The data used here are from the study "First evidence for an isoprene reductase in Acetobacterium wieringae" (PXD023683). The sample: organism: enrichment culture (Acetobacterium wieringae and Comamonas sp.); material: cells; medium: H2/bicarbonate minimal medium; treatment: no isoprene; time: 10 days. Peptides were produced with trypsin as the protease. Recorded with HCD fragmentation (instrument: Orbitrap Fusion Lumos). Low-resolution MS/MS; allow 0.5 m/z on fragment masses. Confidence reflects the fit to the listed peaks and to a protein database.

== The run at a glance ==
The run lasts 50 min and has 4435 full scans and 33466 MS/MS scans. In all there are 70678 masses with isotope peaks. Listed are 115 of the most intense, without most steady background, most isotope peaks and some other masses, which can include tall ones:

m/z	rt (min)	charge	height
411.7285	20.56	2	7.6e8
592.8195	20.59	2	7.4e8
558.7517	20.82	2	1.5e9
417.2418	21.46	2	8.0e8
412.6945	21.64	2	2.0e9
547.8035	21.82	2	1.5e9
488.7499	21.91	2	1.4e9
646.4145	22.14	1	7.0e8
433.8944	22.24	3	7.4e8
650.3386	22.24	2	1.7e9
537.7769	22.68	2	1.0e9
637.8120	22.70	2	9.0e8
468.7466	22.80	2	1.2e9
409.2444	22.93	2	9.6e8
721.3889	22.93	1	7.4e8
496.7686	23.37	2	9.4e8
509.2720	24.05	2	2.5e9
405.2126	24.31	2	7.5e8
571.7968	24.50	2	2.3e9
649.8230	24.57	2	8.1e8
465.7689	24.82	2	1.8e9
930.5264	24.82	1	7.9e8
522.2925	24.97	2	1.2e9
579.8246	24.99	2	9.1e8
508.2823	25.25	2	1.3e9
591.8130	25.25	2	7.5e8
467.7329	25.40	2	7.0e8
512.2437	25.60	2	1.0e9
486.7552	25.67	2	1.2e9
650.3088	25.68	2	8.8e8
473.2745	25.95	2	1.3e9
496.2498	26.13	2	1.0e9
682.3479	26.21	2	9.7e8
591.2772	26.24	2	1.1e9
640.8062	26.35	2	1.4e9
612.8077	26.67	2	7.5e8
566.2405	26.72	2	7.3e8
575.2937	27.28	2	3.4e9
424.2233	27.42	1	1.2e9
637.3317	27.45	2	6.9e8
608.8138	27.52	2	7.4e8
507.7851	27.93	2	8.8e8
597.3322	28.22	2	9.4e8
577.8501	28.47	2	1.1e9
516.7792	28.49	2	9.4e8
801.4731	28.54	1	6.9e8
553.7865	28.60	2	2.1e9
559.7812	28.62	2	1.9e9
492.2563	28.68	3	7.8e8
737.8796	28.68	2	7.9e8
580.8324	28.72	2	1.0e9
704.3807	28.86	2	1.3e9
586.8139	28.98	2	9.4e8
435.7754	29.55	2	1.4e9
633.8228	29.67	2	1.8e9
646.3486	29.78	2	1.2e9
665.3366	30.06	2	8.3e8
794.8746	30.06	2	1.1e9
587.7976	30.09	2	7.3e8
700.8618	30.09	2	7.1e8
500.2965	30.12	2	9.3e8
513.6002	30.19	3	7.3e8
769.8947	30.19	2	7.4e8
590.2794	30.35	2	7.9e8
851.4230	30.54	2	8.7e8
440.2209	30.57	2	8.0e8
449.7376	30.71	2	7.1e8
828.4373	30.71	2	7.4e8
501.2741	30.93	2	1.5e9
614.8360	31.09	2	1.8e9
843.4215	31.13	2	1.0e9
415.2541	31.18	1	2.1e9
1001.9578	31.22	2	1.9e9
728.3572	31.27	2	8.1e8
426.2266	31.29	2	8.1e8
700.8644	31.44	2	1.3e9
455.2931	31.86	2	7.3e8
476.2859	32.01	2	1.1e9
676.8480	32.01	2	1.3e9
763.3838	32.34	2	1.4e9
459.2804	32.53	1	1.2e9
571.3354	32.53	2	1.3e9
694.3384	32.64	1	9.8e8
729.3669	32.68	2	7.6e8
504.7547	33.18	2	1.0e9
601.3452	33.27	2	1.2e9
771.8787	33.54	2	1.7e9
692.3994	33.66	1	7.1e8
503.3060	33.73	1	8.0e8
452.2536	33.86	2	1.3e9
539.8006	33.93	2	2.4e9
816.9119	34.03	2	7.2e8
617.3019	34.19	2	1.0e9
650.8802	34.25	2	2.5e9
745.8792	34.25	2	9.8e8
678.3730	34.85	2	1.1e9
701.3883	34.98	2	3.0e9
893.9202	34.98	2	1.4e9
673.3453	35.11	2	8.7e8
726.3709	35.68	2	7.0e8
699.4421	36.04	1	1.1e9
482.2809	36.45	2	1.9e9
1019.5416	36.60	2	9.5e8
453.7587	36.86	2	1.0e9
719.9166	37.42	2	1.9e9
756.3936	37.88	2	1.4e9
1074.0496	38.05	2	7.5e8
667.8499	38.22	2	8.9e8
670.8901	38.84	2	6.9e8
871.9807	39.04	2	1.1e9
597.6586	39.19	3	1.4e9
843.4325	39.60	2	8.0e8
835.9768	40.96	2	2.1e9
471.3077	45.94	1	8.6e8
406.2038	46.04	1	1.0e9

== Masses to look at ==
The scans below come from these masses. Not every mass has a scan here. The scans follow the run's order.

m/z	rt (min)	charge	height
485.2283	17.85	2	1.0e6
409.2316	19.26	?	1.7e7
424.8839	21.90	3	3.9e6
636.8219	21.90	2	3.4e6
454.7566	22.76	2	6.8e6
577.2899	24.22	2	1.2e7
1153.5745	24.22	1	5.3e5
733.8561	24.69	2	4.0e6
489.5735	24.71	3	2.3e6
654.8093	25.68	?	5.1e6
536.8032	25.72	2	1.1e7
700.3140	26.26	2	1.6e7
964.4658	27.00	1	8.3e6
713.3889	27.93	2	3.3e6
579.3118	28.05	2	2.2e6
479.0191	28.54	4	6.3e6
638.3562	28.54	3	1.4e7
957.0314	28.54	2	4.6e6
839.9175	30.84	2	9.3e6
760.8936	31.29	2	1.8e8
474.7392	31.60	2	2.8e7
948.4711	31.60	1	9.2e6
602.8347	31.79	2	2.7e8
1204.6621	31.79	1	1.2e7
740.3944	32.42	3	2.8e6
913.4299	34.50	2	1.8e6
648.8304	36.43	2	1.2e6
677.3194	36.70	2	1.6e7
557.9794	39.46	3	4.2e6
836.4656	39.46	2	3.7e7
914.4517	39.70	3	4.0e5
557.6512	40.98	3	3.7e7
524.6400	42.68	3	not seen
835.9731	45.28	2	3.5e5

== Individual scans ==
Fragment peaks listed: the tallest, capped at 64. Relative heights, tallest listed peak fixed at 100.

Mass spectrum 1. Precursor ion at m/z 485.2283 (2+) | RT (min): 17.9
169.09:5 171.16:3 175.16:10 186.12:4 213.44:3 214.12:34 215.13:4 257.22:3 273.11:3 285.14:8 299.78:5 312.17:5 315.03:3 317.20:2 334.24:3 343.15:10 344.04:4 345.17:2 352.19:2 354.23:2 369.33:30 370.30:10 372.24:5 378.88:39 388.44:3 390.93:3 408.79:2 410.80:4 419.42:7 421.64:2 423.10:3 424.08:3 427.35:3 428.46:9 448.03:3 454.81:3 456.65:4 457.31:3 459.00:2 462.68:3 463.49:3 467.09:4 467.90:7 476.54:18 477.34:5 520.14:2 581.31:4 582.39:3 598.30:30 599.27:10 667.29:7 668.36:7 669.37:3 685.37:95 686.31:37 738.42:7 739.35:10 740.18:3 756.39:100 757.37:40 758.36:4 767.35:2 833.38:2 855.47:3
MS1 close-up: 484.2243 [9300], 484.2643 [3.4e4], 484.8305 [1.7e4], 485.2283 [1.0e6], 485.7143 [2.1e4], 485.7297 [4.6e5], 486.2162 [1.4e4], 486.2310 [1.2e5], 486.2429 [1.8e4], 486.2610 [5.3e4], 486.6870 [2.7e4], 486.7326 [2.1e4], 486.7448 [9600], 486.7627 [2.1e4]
Fragment ions: 756.39 [y7+] | 685.37 [y6+] | 757.37 [y7+ M+1] | 378.88 [y7++] | 686.31 [y6+ M+1] | 214.12 [b3+] | 598.30 [y5+] | 369.33 [y3+] | 476.54 [parent-H2O++] | 343.15 [y6++] | 370.30 [y3+ M+1] | 175.16 [y1+] | 599.27 [y5+ M+1] | 739.35 [y7-NH3+] | 428.46 [y8++] | 285.14 [b4+] | 738.42 [y7-H2O+] | 668.36 [y6-NH3+] | 667.29 [y6-H2O+] | 372.24 [b5+] | 312.17 [y2+] | 581.31 [y5-NH3+] | 186.12 [a3+] | 740.18 [y7-NH3+ M+1] | 257.22 [a4+] | 669.37 [y6-NH3+ M+1] | 855.47 [y8+] | 767.35 [a9+] | 354.23 [b5-H2O+] | 352.19 [y3-NH3+]
Proposed peptides:
- GGVASNDGHR 0.99

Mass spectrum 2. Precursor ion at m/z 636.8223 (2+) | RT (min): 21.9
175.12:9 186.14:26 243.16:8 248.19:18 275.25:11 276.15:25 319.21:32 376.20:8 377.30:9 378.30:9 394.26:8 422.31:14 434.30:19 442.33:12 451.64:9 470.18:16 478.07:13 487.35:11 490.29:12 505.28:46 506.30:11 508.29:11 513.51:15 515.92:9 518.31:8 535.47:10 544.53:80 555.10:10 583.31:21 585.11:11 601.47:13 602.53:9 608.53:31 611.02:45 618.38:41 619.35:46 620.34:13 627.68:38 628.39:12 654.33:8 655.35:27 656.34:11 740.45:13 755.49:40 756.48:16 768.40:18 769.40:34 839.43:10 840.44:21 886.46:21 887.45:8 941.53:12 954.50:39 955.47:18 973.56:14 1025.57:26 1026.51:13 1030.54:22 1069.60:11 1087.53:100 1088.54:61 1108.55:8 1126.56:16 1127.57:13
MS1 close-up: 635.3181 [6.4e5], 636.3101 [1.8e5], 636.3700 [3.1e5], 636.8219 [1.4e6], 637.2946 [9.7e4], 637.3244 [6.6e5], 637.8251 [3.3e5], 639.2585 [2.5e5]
Fragment ions: 1087.53 [y11+] | 544.53 [y11++] | 1088.54 [y11+ M+1] | 505.28 [y5+] | 618.38 [y6+] | 755.49 [y7+] | 954.50 [b10+] | 627.68 [parent-H2O++] | 319.21 [y3+] | 608.53 [y12++] | 655.35 [b7+] | 186.14 [b2+] | 1025.57 [b11+] | 1030.54 [y10+] | 886.46 [y8+] | 434.30 [y4+] | 768.40 [b8+] | 248.19 [y2+] | 1126.56 [b12+] | 756.48 [y7+ M+1] | 973.56 [y9+] | 740.45 [a8+] | 1127.57 [b12+ M+1] | 1026.51 [b11+ M+1] | 490.29 [a6+] | 506.30 [y5+ M+1] | 487.35 [y9++ or y5-H2O+] | 656.34 [b7+ M+1] | 839.43 [b9+] | 378.30 [y7++] | 515.92 [y10++] | 1108.55 [b12-H2O+] | 518.31 [b6+] | 887.45 [y8+ M+1] | 243.16 [b3+]
Proposed peptides:
- GKGGSMHIADATK 0.99

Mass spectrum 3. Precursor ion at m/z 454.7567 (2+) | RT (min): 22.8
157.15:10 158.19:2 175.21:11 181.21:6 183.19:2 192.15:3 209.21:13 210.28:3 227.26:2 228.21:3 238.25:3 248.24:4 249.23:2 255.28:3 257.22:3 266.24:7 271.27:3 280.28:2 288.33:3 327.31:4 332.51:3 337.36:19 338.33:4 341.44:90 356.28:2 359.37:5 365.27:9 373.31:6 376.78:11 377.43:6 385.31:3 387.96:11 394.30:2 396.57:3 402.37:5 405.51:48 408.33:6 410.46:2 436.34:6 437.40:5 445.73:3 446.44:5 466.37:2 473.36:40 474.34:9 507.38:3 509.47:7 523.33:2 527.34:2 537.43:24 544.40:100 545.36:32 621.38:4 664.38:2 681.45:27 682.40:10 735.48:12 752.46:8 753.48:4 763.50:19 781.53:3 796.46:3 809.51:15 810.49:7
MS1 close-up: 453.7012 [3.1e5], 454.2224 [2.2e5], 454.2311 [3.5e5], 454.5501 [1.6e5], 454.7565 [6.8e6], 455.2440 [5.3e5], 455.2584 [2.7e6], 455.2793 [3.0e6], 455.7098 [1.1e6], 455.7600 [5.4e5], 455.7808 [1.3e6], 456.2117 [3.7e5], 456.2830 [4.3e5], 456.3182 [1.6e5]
Fragment ions: 544.40 [y5+] | 341.44 [y6++] | 405.51 [y7++] | 473.36 [y4+] | 545.36 [y5+ M+1] | 681.45 [y6+] | 337.36 [a3+] | 809.51 [y7+] | 175.21 [y1+] | 157.15 [y1-H2O+] | 682.40 [y6+ M+1] | 474.34 [y4+ M+1] | 365.27 [b3+] | 810.49 [y7+ M+1] | 408.33 [a4+] | 436.34 [b4+] | 621.38 [b6+] | 327.31 [y3-H2O+] | 228.21 [b2+] | 271.27 [y2-NH3+] | 288.33 [y2+] | 527.34 [y5-NH3+] | 664.38 [y6-NH3+]
Proposed peptides:
- VQHAQGLR 0.90

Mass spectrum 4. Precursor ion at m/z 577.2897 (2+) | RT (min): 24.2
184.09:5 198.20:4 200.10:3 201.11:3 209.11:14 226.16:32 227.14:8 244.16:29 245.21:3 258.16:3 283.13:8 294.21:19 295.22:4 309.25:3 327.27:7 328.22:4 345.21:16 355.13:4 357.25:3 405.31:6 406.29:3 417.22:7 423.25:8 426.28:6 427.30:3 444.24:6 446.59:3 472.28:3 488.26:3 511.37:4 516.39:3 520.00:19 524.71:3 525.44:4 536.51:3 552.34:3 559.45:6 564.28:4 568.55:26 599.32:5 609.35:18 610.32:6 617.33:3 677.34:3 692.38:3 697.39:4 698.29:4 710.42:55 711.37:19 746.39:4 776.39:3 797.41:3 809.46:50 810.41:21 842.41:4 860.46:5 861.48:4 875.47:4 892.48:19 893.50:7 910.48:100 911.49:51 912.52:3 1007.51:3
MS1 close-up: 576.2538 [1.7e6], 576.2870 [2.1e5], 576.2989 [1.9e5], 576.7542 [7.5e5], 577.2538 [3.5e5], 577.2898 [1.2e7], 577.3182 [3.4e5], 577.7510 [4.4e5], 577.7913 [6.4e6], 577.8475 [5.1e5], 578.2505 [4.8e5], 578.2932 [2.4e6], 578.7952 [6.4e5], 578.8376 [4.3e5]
Fragment ions: 910.48 [y8+] | 710.42 [y6+] | 911.49 [y8+ M+1] | 809.46 [y7+] | 226.16 [b2-H2O+] | 244.16 [b2+] | 568.55 [parent-H2O++] | 810.41 [y7+ M+1] | 294.21 [y2+] | 520.00 [y9++] | 711.37 [y6+ M+1] | 892.48 [y8-H2O+] | 609.35 [y5+] | 345.21 [b3+] | 423.25 [y3+] | 327.27 [b3-H2O+] | 610.32 [y5+ M+1] | 426.28 [b4-H2O+] | 444.24 [b4+] | 860.46 [b8+] | 842.41 [b8-H2O+] | 552.34 [y4+] | 1007.51 [b9+] | 692.38 [y6-H2O+]
Proposed peptides:
- DKTVTGEEFK 0.99

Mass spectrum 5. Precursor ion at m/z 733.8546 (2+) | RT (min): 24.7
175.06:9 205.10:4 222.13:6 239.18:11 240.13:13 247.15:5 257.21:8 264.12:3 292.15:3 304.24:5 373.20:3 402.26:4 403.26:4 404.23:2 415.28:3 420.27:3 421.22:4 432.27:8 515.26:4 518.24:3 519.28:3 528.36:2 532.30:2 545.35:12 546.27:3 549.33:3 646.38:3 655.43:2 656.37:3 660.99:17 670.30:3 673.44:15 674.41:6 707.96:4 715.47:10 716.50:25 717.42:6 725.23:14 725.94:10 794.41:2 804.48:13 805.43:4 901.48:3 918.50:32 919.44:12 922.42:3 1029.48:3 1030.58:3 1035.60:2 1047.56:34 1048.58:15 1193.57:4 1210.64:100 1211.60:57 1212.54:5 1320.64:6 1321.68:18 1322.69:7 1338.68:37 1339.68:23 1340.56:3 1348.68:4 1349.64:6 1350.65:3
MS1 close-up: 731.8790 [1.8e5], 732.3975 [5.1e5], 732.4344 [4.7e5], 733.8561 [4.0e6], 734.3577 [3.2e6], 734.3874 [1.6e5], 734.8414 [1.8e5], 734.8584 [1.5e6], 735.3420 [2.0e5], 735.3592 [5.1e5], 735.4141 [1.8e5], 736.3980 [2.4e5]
Fragment ions: 1210.64 [y9+] | 1211.60 [y9+ M+1] | 1338.68 [y10+] | 1047.56 [y8+] | 918.50 [y7+] | 1339.68 [y10+ M+1] | 1321.68 [y10-NH3+] | 660.99 [y10-H2O++] | 1048.58 [y8+ M+1] | 673.44 [y5+] | 725.23 [parent-H2O++] | 804.48 [y6+] | 240.13 [b2-NH3+] | 545.35 [y4+] | 919.44 [y7+ M+1] | 239.18 [b2-H2O+] | 175.06 [y1+] | 257.21 [b2+] | 432.27 [y3+] | 1322.69 [y10-NH3+ M+1] | 674.41 [y5+ M+1] | 1320.64 [y10-H2O+] | 304.24 [y2+] | 805.43 [y6+ M+1] | 403.26 [b3-NH3+] | 402.26 [b3-H2O+] | 1193.57 [y9-NH3+] | 1030.58 [y8-NH3+] | 922.42 [b7+] | 901.48 [y7-NH3+] | 1029.48 [y8-H2O+] | 415.28 [y3-NH3+] | 646.38 [b5-NH3+] | 420.27 [b3+] | 656.37 [y5-NH3+] | 549.33 [b4+] | 546.27 [y4+ M+1] | 794.41 [b6+] | 532.30 [b4-NH3+] | 528.36 [y4-NH3+] | 1035.60 [b8+] | 655.43 [y5-H2O+]
Proposed peptides:
- KQYENMQLQER 0.99

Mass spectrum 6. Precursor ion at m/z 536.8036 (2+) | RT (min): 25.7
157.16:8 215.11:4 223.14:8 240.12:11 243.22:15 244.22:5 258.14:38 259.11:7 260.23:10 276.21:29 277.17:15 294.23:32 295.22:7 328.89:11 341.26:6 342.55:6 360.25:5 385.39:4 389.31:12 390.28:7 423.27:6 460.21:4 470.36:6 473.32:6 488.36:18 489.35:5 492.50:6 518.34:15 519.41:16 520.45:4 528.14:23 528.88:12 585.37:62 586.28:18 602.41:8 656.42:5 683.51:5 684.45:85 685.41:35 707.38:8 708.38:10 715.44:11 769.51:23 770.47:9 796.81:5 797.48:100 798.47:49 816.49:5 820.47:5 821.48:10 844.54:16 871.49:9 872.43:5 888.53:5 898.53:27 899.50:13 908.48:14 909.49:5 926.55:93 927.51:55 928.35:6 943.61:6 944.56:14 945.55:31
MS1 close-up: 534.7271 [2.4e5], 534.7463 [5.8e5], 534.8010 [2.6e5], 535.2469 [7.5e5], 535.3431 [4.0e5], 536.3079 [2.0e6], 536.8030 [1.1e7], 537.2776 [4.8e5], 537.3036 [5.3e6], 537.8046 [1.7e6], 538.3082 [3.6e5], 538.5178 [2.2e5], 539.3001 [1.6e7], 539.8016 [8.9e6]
Fragment ions: 797.48 [b7+] | 926.55 [b8+] | 684.45 [b6+] | 585.37 [b5+] | 927.51 [b8+ M+1] | 798.47 [b7+ M+1] | 685.41 [b6+ M+1] | 276.21 [y2+] | 898.53 [a8+] | 528.14 [parent-H2O++] | 769.51 [a7+] | 586.28 [b5+ M+1] | 488.36 [y4+] | 908.48 [b8-H2O+] | 389.31 [y3+] | 715.44 [y6-NH3+] | 871.49 [y7-NH3+] | 157.16 [a2+] | 341.26 [b3+] | 489.35 [y4+ M+1] | 888.53 [y7+] | 656.42 [a6+] | 872.43 [y7-NH3+ M+1]
Proposed peptides:
- AIREDVLEK 0.99

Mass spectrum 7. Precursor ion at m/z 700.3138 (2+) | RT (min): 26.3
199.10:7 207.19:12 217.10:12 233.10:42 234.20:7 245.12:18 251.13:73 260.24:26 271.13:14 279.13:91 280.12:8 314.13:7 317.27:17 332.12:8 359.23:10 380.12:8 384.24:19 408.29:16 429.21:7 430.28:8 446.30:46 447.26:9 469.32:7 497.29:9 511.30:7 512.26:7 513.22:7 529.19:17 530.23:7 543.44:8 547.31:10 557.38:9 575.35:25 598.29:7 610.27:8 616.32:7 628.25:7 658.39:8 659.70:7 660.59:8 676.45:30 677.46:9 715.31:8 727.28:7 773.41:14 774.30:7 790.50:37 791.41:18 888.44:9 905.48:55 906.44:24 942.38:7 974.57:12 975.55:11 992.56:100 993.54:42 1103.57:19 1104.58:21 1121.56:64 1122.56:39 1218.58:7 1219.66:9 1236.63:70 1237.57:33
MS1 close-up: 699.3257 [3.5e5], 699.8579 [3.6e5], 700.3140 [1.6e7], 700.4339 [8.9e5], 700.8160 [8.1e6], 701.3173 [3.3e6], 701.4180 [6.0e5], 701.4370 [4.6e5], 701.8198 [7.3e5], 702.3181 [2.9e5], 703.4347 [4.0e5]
Fragment ions: 992.56 [y9+] | 279.13 [b2+] | 251.13 [a2+] | 1236.63 [y11+] | 1121.56 [y10+] | 905.48 [y8+] | 446.30 [y4+] | 993.54 [y9+ M+1] | 1122.56 [y10+ M+1] | 790.50 [y7+] | 1237.57 [y11+ M+1] | 676.45 [y6+] | 260.24 [y2+] | 575.35 [y5+] | 906.44 [y8+ M+1] | 1104.58 [y10-NH3+] | 1103.57 [y10-H2O+] | 791.41 [y7+ M+1] | 408.29 [b3+] | 773.41 [y7-NH3+] | 974.57 [y9-H2O+] | 359.23 [y3+] | 888.44 [y8-NH3+] | 1219.66 [y11-NH3+] | 557.38 [y5-H2O+] | 677.46 [y6+ M+1] | 447.26 [y4+ M+1] | 610.27 [b5+] | 658.39 [y6-H2O+] | 380.12 [a3+] | 774.30 [y7-NH3+ M+1] | 1218.58 [y11-H2O+] | 429.21 [y4-NH3+]
Proposed peptides:
- YDESDNTESVIK 0.99

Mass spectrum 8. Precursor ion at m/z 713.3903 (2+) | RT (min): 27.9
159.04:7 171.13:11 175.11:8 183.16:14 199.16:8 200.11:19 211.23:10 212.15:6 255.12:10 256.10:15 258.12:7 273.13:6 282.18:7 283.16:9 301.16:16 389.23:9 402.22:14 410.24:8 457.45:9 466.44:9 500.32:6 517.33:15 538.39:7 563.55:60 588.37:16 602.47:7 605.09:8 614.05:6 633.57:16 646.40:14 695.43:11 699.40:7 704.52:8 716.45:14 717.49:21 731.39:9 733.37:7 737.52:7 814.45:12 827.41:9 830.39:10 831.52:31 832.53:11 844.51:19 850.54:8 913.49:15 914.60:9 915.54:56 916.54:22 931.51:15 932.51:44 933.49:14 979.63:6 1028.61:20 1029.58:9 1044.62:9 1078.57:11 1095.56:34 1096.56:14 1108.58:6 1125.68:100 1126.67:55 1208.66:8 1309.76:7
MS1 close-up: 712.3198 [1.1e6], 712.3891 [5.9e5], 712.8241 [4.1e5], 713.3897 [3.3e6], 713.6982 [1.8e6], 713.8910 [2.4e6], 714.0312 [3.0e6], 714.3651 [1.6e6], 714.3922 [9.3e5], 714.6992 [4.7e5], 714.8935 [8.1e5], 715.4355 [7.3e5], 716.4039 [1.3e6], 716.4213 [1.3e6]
Fragment ions: 1125.68 [y10+] | 563.55 [y10++] | 915.54 [y8+] | 1126.67 [y10+ M+1] | 916.54 [y8+ M+1] | 1028.61 [y9+] | 844.51 [y7+] | 200.11 [b3+] | 633.57 [y12-H2O++] | 301.16 [b4+] | 588.37 [y5+] | 517.33 [y4+] | 716.45 [y6+] | 389.23 [y3+] | 283.16 [b4-H2O+] | 1029.58 [y9+ M+1] | 704.52 [parent-H2O++] | 1208.66 [y11-H2O+] | 605.09 [y11-H2O++] | 258.12 [y2-H2O+] | 699.40 [y6-NH3+] | 500.32 [y4-NH3+] | 614.05 [y11++] | 1108.58 [y10-NH3+] | 273.13 [a4+]
Proposed peptides:
- AAGTPLAQQAQLEK 0.99

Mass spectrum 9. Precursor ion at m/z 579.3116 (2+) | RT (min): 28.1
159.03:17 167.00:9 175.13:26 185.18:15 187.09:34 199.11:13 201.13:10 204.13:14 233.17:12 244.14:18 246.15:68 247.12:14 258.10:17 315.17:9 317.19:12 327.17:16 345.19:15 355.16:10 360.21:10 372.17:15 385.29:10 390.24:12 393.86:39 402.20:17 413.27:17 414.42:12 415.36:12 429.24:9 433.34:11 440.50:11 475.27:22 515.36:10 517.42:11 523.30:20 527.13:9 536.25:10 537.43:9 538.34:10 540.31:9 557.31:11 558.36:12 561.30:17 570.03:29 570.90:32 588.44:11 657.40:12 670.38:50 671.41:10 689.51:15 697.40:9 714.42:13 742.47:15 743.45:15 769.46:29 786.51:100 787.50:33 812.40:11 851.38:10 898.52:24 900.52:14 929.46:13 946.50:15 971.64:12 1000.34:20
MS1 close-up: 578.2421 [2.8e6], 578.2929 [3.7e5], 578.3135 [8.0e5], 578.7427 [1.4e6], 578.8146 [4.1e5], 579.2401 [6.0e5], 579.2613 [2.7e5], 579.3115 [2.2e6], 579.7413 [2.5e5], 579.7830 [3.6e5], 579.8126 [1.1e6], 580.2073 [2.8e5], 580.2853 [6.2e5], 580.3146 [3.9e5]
Fragment ions: 786.51 [y8+] | 393.86 [y8++] | 187.09 [b2+] | 787.50 [y8+ M+1] | 769.46 [y8-NH3+] | 475.27 [y5+] | 258.10 [b3+] | 159.03 [a2+] | 372.17 [b4+] | 689.51 [y7+] | 345.19 [y7++] | 204.13 [y2+] | 900.52 [y9+] | 971.64 [y10+] | 317.19 [y3+] | 588.44 [y6+] | 355.16 [b4-NH3+]
Proposed peptides:
- GEANPTIGTLGK 0.99

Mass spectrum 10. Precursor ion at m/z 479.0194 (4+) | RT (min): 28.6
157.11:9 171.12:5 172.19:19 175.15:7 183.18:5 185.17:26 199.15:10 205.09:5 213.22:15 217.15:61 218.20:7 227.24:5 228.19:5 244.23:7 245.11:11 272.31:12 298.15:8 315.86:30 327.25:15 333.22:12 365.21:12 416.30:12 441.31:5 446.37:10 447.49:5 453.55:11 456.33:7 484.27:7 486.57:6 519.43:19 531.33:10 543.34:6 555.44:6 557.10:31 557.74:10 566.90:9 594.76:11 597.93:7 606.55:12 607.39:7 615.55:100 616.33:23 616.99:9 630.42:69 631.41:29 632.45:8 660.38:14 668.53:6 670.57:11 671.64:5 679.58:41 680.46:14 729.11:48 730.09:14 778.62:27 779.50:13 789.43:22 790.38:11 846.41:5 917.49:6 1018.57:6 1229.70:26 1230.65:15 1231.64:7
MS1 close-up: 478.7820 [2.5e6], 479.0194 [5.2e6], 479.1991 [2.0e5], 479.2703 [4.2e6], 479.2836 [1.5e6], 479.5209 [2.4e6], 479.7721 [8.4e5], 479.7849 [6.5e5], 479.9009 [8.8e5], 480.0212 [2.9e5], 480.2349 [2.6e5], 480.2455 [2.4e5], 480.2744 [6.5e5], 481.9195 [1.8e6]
Fragment ions: 615.55 [y10++] | 217.15 [a2+] | 729.11 [y12++] | 679.58 [y11++] | 557.10 [y14+++] | 778.62 [y13++] | 1229.70 [y10+] | 789.43 [y6+] | 519.43 [y13+++] | 1230.65 [y10+ M+1] | 660.38 [y5+] | 606.55 [y10-H2O++] | 416.30 [y3+] | 790.38 [y6+ M+1] | 670.57 [y11-H2O++] | 453.55 [y11+++] | 245.11 [b2+] | 594.76 [y15+++] | 531.33 [y4+] | 566.90 [y9++] | 157.11 [y1-H2O+] | 175.15 [y1+] | 1018.57 [y8+] | 917.49 [y7+] | 486.57 [y12+++] | 227.24 [b2-H2O+]
Proposed peptides:
- MIIVVKPNTKEEDIQR 0.99

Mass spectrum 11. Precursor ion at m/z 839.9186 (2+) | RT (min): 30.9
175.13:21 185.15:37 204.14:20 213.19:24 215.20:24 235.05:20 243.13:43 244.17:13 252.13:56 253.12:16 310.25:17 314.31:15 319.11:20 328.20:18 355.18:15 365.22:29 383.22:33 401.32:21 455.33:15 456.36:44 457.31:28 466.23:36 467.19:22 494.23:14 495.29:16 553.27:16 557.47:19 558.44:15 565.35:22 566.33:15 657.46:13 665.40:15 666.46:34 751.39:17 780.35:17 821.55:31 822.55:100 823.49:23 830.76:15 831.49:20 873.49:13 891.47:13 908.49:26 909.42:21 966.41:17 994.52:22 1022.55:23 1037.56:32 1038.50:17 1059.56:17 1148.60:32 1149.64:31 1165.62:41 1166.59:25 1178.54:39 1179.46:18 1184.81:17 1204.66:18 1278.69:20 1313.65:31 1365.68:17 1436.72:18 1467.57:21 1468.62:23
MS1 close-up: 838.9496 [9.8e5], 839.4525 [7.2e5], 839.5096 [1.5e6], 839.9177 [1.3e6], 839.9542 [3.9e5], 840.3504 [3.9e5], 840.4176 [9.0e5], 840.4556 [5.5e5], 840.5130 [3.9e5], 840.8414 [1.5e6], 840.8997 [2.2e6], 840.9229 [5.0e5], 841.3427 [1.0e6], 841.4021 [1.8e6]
Fragment ions: 243.13 [b2+] | 1165.62 [y10+] | 466.23 [y4+] | 666.46 [y6+] | 383.22 [b4-H2O+] | 1037.56 [y9+] | 1148.60 [y10-NH3+] | 908.49 [y8+] | 1166.59 [y10+ M+1] | 215.20 [a2+] | 565.35 [y5+] | 401.32 [b4+] | 319.11 [y3+] | 1278.69 [y11+] | 204.14 [y2+] | 1436.72 [y13+] | 1365.68 [y12+] | 780.35 [y7+] | 1038.50 [y9+ M+1] | 314.31 [b3+] | 891.47 [y8-NH3+]
Proposed peptides:
- LEASIQEQNTVFDGK 0.99

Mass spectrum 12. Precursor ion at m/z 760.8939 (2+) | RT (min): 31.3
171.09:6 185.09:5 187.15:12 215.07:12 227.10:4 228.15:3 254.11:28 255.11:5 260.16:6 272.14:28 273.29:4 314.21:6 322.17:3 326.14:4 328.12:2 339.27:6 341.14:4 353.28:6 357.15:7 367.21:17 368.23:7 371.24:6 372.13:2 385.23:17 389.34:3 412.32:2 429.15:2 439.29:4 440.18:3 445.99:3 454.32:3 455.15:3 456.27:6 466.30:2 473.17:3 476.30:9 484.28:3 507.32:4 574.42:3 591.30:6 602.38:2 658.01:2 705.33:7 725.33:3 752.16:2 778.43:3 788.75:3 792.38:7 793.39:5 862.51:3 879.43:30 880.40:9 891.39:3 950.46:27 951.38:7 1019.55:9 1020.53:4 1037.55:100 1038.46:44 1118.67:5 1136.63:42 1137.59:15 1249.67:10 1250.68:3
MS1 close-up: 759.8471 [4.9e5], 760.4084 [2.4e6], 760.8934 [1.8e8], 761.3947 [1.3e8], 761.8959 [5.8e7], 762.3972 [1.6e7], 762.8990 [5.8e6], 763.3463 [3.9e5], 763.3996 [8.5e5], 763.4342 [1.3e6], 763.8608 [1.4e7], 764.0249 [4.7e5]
Fragment ions: 1037.55 [y10+] | 1038.46 [y10+ M+1] | 1136.63 [y11+] | 879.43 [y8+] | 254.11 [b3-H2O+] | 272.14 [b3+] | 950.46 [y9+] | 367.21 [b4-H2O+] | 385.23 [b4+] | 1137.59 [y11+ M+1] | 1249.67 [y12+] | 476.30 [y4+] | 1019.55 [y10-H2O+] | 880.40 [y8+ M+1] | 792.38 [y7+] | 705.33 [y6+] | 951.38 [y9+ M+1] | 260.16 [y2+] | 371.24 [y3-H2O+] | 171.09 [b2+] | 591.30 [y5+] | 456.27 [a5+] | 793.39 [y7+ M+1] | 389.34 [y3+] | 1250.68 [y12+ M+1] | 484.28 [b5+] | 466.30 [b5-H2O+]
Proposed peptides:
- GITLVSASSNDSELK 0.99

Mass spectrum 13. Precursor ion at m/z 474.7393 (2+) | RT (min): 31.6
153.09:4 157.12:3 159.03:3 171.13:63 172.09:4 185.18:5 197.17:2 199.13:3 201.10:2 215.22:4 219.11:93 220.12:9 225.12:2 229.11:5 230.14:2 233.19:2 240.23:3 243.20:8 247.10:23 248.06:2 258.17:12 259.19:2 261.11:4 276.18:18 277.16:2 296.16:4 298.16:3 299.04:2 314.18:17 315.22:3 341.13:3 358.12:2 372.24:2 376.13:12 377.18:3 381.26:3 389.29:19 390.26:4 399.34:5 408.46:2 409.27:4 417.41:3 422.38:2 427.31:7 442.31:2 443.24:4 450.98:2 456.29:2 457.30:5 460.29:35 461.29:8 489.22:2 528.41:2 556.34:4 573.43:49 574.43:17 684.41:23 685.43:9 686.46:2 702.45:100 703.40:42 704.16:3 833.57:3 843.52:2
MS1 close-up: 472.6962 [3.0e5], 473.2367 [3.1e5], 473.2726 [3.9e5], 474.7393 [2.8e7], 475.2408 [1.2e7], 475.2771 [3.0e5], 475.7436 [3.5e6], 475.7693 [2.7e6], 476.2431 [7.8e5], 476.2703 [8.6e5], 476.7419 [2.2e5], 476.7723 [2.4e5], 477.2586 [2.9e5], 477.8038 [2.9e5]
Fragment ions: 702.45 [y6+] | 219.11 [a2+] | 573.43 [y5+] | 703.40 [y6+ M+1] | 460.29 [y4+] | 247.10 [b2+] | 684.41 [y6-H2O+] | 389.29 [y3+] | 276.18 [y2+] | 574.43 [y5+ M+1] | 376.13 [b3+] | 258.17 [y2-H2O+] | 461.29 [y4+ M+1] | 229.11 [b2-H2O+] | 556.34 [y5-NH3+] | 443.24 [y4-NH3+] | 390.26 [y3+ M+1] | 377.18 [b3+ M+1] | 833.57 [y7+] | 358.12 [b3-H2O+] | 372.24 [y3-NH3+] | 489.22 [b4+] | 442.31 [y4-H2O+]
Proposed peptides:
- DMELALEK 0.99

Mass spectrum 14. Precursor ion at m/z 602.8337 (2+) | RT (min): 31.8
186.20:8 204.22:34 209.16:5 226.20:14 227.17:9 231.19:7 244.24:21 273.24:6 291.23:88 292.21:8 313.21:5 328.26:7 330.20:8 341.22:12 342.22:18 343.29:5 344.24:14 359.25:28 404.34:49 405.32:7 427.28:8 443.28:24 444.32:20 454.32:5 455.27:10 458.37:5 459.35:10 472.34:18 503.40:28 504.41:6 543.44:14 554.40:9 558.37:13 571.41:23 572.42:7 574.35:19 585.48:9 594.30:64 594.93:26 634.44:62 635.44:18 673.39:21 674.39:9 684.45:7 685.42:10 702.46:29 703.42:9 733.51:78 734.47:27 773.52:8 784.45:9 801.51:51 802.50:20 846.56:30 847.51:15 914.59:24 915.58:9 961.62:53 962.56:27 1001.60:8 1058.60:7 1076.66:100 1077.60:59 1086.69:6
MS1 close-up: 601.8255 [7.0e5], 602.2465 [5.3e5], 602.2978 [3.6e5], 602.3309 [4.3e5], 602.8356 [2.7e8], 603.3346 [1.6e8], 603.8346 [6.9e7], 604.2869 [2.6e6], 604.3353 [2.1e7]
Fragment ions: 1076.66 [y10+] | 291.23 [y3+] | 733.51 [y7+] | 594.30 [parent-H2O++] | 634.44 [y6+] | 1077.60 [y10+ M+1] | 961.62 [y9+] | 801.51 [b7+] | 404.34 [y4+] | 204.22 [y2+] | 846.56 [y8+] | 702.46 [b6+] | 359.25 [b3+] | 503.40 [y5+] | 734.47 [y7+ M+1] | 962.56 [y9+ M+1] | 914.59 [b8+] | 571.41 [b5+] | 244.24 [b2+] | 802.50 [b7+ M+1] | 472.34 [b4+] | 342.22 [b3-NH3+] | 635.44 [y6+ M+1] | 847.51 [y8+ M+1] | 226.20 [b2-H2O+] | 543.44 [a5+] | 341.22 [b3-H2O+] | 685.42 [b6-NH3+] | 455.27 [b4-NH3+] | 784.45 [b7-NH3+] | 915.58 [b8+ M+1] | 703.42 [b6+ M+1] | 554.40 [b5-NH3+] | 1001.60 [b9+] | 773.52 [a7+] | 186.20 [y2-H2O+] | 572.42 [b5+ M+1] | 405.32 [y4+ M+1] | 684.45 [b6-H2O+] | 504.41 [y5+ M+1] | 273.24 [y3-H2O+] | 454.32 [b4-H2O+]
Proposed peptides:
- KDDIVMVISGK 0.99

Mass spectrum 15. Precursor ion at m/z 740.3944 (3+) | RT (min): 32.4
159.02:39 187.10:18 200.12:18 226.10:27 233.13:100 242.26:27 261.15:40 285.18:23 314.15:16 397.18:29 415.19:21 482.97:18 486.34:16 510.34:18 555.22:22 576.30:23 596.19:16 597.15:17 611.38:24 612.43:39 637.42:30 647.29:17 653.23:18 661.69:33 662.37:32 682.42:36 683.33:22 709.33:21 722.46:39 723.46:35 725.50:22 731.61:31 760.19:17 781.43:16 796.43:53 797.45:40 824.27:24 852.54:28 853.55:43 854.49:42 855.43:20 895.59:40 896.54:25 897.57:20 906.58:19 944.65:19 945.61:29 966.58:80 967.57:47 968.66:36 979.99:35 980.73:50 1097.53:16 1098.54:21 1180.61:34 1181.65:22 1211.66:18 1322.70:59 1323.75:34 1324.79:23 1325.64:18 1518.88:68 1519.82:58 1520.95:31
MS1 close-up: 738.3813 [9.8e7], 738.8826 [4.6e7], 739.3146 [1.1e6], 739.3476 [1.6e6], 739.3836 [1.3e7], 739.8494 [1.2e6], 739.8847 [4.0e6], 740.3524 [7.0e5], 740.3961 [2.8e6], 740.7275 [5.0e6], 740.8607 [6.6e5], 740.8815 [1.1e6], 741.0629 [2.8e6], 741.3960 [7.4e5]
Fragment ions: 233.13 [a2+] | 1518.88 [y14+] | 1322.70 [y12+] | 1519.82 [y14+ M+1] | 261.15 [b2+] | 682.42 [y6+] | 979.99 [y19++] | 1323.75 [y12+ M+1] | 661.69 [y12++] | 611.38 [y5+] | 824.27 [y15++] | 944.65 [y18++] | 510.34 [y4+] | 760.19 [y14++] | 1097.53 [y10+] | 781.43 [y7+] | 314.15 [b3-H2O+]
Proposed peptides:
- FLAGALKPVPQDNSVATYAEK 0.99

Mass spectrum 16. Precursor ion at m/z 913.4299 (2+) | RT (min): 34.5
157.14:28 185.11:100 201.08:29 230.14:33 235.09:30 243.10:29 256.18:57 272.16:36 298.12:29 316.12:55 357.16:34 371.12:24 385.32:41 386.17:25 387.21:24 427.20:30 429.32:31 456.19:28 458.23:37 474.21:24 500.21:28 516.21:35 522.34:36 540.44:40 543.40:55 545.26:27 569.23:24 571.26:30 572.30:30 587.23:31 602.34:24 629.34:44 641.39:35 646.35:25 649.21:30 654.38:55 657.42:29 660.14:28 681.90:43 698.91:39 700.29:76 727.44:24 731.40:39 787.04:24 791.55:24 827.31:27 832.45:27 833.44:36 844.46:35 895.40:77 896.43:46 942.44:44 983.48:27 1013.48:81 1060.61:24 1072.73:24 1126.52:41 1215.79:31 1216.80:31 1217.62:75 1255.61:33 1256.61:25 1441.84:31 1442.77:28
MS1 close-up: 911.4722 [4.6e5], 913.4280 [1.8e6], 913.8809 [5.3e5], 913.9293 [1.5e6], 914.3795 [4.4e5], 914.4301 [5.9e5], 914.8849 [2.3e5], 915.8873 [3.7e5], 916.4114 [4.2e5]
Fragment ions: 185.11 [b2+] | 1013.48 [y9+] | 700.29 [b6+] | 256.18 [b3+] | 942.44 [y8+] | 385.32 [b4+] | 1126.52 [y10+] | 540.44 [y4+] | 641.39 [y5+] | 1255.61 [y11+] | 1441.84 [y12+] | 571.26 [b5+] | 1442.77 [y12+ M+1] | 157.14 [a2+] | 827.31 [y7+] | 1256.61 [y11+ M+1]
Proposed peptides:
- IAAEWEIADADTKETY 0.99

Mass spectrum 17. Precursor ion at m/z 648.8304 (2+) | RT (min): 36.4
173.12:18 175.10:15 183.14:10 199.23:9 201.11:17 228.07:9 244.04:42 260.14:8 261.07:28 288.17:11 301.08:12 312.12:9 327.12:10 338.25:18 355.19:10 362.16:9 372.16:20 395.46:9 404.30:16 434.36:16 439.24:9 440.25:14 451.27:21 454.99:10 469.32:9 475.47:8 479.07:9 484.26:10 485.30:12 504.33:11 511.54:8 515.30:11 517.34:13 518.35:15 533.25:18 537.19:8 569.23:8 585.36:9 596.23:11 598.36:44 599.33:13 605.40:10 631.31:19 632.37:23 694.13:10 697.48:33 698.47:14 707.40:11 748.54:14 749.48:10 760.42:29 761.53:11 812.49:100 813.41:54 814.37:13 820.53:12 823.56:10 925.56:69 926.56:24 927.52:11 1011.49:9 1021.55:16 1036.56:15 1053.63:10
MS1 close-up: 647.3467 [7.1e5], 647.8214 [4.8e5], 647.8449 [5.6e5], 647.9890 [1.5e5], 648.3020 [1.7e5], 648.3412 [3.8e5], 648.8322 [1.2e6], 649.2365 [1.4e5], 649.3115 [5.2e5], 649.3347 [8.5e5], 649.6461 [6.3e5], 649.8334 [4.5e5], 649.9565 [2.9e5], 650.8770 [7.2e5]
Fragment ions: 812.49 [y6+] | 925.56 [y7+] | 813.41 [y6+ M+1] | 598.36 [y4+] | 244.04 [b3+] | 697.48 [y5+] | 926.56 [y7+ M+1] | 451.27 [y3+] | 372.16 [b4+] | 338.25 [y2+] | 175.10 [y1+] | 1036.56 [y8-NH3+] | 698.47 [y5+ M+1] | 599.33 [y4+ M+1] | 485.30 [b5+] | 1053.63 [y8+] | 355.19 [b4-NH3+]
Proposed peptides:
- AGDQIDVFIYR 0.99

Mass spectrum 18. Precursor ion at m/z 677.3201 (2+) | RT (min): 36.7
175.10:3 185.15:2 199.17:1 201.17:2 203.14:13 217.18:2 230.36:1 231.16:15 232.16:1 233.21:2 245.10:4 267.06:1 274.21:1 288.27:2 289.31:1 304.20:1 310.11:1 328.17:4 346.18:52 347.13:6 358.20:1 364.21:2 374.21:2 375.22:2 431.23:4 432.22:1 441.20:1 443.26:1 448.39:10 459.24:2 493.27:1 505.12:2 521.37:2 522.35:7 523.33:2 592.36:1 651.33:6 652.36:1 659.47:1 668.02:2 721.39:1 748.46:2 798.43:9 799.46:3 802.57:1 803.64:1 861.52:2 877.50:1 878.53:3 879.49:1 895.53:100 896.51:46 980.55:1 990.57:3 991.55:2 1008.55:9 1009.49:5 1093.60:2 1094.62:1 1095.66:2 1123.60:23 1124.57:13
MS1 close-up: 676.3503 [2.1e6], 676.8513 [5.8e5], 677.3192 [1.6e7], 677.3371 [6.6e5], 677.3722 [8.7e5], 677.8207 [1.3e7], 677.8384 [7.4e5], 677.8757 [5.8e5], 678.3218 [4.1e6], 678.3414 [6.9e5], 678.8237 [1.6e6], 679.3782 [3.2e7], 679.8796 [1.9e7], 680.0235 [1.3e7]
Fragment ions: 895.53 [y7+] | 346.18 [b3+] | 896.51 [y7+ M+1] | 1123.60 [y9+] | 231.16 [b2+] | 1124.57 [y9+ M+1] | 203.14 [a2+] | 448.39 [y7++] | 798.43 [y6+] | 1008.55 [y8+] | 522.35 [y4+] | 651.33 [y5+] | 1009.49 [y8+ M+1] | 431.23 [a4+] | 328.17 [b3-H2O+] | 799.46 [y6+ M+1] | 175.10 [y1+] | 878.53 [y7-NH3+] | 990.57 [y8-H2O+] | 459.24 [b4+] | 375.22 [y3+] | 523.33 [y4+ M+1] | 652.36 [y5+ M+1] | 879.49 [y7-NH3+ M+1]
Proposed peptides:
- TEDLPFEFAER 0.99

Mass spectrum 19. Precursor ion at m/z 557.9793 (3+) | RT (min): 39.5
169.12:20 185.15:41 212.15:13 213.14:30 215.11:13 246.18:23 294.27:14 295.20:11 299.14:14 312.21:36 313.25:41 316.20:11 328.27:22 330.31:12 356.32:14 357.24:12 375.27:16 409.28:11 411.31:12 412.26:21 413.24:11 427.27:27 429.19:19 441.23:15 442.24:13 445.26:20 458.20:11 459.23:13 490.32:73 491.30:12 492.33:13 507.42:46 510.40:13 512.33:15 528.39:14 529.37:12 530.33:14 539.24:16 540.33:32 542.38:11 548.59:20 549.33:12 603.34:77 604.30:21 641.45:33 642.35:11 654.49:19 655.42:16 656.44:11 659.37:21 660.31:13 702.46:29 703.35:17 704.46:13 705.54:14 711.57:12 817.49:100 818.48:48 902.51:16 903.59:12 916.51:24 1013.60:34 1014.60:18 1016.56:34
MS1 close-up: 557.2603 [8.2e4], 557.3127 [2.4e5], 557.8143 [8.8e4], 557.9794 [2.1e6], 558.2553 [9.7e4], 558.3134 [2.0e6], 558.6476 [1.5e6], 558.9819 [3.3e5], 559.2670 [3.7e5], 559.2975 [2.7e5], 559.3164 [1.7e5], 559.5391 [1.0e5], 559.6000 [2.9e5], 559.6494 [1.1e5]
Fragment ions: 817.49 [y7+] | 603.34 [y5+] | 490.32 [y4+] | 818.48 [y7+ M+1] | 507.42 [y9++] | 185.15 [a2+] | 1013.60 [y9+] | 540.33 [b5-H2O+] | 213.14 [b2+] | 702.46 [y6+] | 427.27 [b4+] | 916.51 [y8+] | 246.18 [y2+] | 604.30 [y5+ M+1] | 659.37 [b6+] | 1014.60 [y9+ M+1] | 703.35 [y6+ M+1] | 375.27 [y3+] | 530.33 [a5+] | 459.23 [y8++] | 491.30 [y4+ M+1] | 409.28 [y7++ or b4-H2O+]
Proposed peptides:
- VLLTMTPVDVIN[Deamidated]EVK 0.99

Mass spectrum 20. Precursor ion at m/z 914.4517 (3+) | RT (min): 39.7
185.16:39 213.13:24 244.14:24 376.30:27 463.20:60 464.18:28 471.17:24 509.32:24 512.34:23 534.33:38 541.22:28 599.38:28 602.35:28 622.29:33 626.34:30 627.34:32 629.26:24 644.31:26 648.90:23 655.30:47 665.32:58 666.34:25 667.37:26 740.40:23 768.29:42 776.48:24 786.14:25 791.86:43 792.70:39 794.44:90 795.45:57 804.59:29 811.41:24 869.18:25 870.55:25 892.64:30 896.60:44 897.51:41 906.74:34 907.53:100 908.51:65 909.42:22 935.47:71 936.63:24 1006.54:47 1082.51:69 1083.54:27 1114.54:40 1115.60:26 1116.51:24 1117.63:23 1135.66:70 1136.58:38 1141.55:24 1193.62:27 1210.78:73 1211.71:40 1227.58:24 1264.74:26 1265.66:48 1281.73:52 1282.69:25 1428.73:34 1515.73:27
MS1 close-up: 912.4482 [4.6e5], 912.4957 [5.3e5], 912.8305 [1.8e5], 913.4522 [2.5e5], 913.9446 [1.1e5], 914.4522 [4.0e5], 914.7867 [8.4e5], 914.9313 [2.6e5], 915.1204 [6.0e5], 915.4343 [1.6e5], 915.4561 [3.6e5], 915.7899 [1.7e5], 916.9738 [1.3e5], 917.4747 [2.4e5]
Fragment ions: 907.53 [y9+] | 794.44 [y8+] | 1135.66 [y11+] | 908.51 [y9+ M+1] | 463.20 [y5+] | 665.32 [y7+] | 795.45 [y8+ M+1] | 1006.54 [y10+] | 1114.54 [b10+] | 185.16 [a2+] | 1136.58 [y11+ M+1] | 534.33 [y6+] | 376.30 [y4+] | 1264.74 [y12+] | 1115.60 [b10+ M+1] | 870.55 [b8+] | 666.34 [y7+ M+1] | 776.48 [y8-H2O+] | 1227.58 [b11+] | 629.26 [b6+] | 213.13 [b2+] | 471.17 [b4+] | 740.40 [b7-NH3+] | 648.90 [b12-H2O++]
Proposed peptides:
- IVEEASKIDEISYEEVLEMASTGAK 0.99

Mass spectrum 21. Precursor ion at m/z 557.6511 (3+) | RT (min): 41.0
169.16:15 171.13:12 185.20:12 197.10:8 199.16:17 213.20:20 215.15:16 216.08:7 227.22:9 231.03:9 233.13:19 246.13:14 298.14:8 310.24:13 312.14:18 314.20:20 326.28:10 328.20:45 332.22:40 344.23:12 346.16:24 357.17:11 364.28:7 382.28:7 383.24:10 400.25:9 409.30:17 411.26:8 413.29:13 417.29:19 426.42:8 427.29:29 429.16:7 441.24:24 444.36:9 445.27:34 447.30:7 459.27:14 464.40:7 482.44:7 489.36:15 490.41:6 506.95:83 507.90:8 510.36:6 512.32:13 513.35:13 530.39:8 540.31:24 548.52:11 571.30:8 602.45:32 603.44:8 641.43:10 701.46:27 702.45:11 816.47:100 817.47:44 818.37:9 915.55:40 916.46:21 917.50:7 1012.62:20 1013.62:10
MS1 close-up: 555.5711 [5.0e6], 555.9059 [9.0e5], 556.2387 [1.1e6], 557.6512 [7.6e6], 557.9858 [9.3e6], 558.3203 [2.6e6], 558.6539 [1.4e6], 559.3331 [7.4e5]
Compared with scan 19, the neutral mass is about 0.98 Da lighter. Recurring here: scan 19's b2+, b4+, y2+ and y9++.
Fragment ions: 816.47 [y7+] | 506.95 [y9++] | 817.47 [y7+ M+1] | 915.55 [y8+] | 602.45 [y5+] | 427.29 [b4+] | 701.46 [y6+] | 540.31 [b5-H2O+] | 916.46 [y8+ M+1] | 213.20 [b2+] | 1012.62 [y9+] | 489.36 [y4+] | 246.13 [y2+] | 185.20 [a2+] | 548.52 [y10-H2O++] | 702.45 [y6+ M+1] | 641.43 [b6-H2O+] | 326.28 [b3+] | 1013.62 [y9+ M+1] | 530.39 [a5+] | 603.44 [y5+ M+1] | 490.41 [y4+ M+1]
Proposed peptides:
- VLLTMTPVDVINEVK 0.99

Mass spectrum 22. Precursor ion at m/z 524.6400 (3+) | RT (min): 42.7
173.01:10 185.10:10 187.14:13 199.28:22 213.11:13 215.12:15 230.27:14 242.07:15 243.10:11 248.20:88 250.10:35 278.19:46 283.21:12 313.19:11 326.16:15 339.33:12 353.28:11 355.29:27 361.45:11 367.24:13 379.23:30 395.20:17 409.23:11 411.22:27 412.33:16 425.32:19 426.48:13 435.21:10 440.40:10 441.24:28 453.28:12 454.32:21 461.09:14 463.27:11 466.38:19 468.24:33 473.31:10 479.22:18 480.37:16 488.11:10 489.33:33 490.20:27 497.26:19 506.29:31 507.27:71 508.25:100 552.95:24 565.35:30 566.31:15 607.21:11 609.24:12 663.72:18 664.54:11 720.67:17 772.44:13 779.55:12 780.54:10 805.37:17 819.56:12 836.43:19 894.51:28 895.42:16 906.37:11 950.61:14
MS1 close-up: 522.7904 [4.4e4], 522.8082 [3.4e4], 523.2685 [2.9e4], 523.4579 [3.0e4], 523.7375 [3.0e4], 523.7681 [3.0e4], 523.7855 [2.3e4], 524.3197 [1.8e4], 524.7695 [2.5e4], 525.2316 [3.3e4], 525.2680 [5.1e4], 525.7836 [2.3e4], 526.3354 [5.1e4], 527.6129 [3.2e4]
Fragment ions: 248.20 [y2+] | 468.24 [b5+] | 565.35 [y5+ or b6+] | 894.51 [y8+] | 355.29 [b4+] | 552.95 [y10++] | 466.38 [y4+] | 395.20 [y3+] | 895.42 [y8+ M+1] | 283.21 [y5++ or b6++] | 779.55 [y7+]
Proposed peptides:
- LIAGLPLDDVVAFTK 0.99

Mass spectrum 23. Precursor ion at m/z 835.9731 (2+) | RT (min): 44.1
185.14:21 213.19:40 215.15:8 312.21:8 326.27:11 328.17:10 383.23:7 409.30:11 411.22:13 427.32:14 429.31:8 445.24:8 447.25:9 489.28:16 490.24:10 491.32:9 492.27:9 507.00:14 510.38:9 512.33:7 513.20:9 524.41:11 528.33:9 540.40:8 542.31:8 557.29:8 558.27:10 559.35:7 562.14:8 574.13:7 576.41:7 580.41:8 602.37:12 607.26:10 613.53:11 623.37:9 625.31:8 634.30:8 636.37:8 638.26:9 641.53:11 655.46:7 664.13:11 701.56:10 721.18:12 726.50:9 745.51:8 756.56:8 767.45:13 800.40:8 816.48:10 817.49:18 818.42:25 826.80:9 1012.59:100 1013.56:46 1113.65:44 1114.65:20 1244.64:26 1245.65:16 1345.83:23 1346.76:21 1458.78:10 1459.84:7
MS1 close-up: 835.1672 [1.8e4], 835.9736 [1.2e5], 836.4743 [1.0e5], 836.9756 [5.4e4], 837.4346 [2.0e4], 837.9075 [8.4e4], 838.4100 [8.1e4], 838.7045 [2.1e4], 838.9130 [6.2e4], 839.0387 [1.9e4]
Same neutral mass as scan 21, at another charge, but 3 min later. Shared peaks include that scan's b3+, b4+, y4+, y5+, y6+, y7+, y9+ and y9++.
Fragment ions: 1012.59 [y9+] | 1013.56 [y9+ M+1] | 1113.65 [y10+] | 213.19 [b2+] | 1244.64 [y11+] | 1345.83 [y12+] | 185.14 [a2+] | 1346.76 [y12+ M+1] | 1114.65 [y10+ M+1] | 489.28 [y4+] | 1245.65 [y11+ M+1] | 427.32 [b4+] | 507.00 [y9++] | 602.37 [y5+] | 641.53 [b6-H2O+] | 409.30 [b4-H2O+] | 326.27 [b3+] | 701.56 [y6+] | 558.27 [b5+] | 816.48 [y7+] | 1458.78 [y13+] | 826.80 [parent-H2O++] | 540.40 [b5-H2O+] | 756.56 [b7+] | 557.29 [y10++] | 1459.84 [y13+ M+1]
Proposed peptides:
- VLLTMTPVDVINEVK 0.99

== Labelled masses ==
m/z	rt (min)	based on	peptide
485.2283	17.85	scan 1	GGVASNDGHR
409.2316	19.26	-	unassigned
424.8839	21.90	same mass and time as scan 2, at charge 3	GKGGSMHIADATK
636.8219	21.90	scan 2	GKGGSMHIADATK
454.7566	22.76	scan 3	VQHAQGLR
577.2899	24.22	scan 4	DKTVTGEEFK
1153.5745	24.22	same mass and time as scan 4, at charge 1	DKTVTGEEFK
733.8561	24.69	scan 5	KQYENMQLQER
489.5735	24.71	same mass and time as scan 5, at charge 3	KQYENMQLQER
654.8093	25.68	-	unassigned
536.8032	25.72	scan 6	AIREDVLEK
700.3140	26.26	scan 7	YDESDNTESVIK
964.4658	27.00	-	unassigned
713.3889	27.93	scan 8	AAGTPLAQQAQLEK
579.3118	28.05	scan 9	GEANPTIGTLGK
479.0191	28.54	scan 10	MIIVVKPNTKEEDIQR
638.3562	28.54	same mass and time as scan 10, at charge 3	MIIVVKPNTKEEDIQR
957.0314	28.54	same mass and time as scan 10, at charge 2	MIIVVKPNTKEEDIQR
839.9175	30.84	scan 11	LEASIQEQNTVFDGK
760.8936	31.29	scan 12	GITLVSASSNDSELK
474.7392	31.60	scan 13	DMELALEK
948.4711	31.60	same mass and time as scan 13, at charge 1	DMELALEK
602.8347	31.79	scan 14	KDDIVMVISGK
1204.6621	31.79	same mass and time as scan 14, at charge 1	KDDIVMVISGK
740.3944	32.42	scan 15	FLAGALKPVPQDNSVATYAEK
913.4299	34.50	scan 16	IAAEWEIADADTKETY
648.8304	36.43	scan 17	AGDQIDVFIYR
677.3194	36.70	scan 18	TEDLPFEFAER
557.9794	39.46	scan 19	VLLTMTPVDVIN[Deamidated]EVK
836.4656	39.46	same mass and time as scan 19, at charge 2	VLLTMTPVDVIN[Deamidated]EVK
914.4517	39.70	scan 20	IVEEASKIDEISYEEVLEMASTGAK
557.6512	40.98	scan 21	VLLTMTPVDVINEVK
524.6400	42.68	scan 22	LIAGLPLDDVVAFTK
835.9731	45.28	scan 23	VLLTMTPVDVINEVK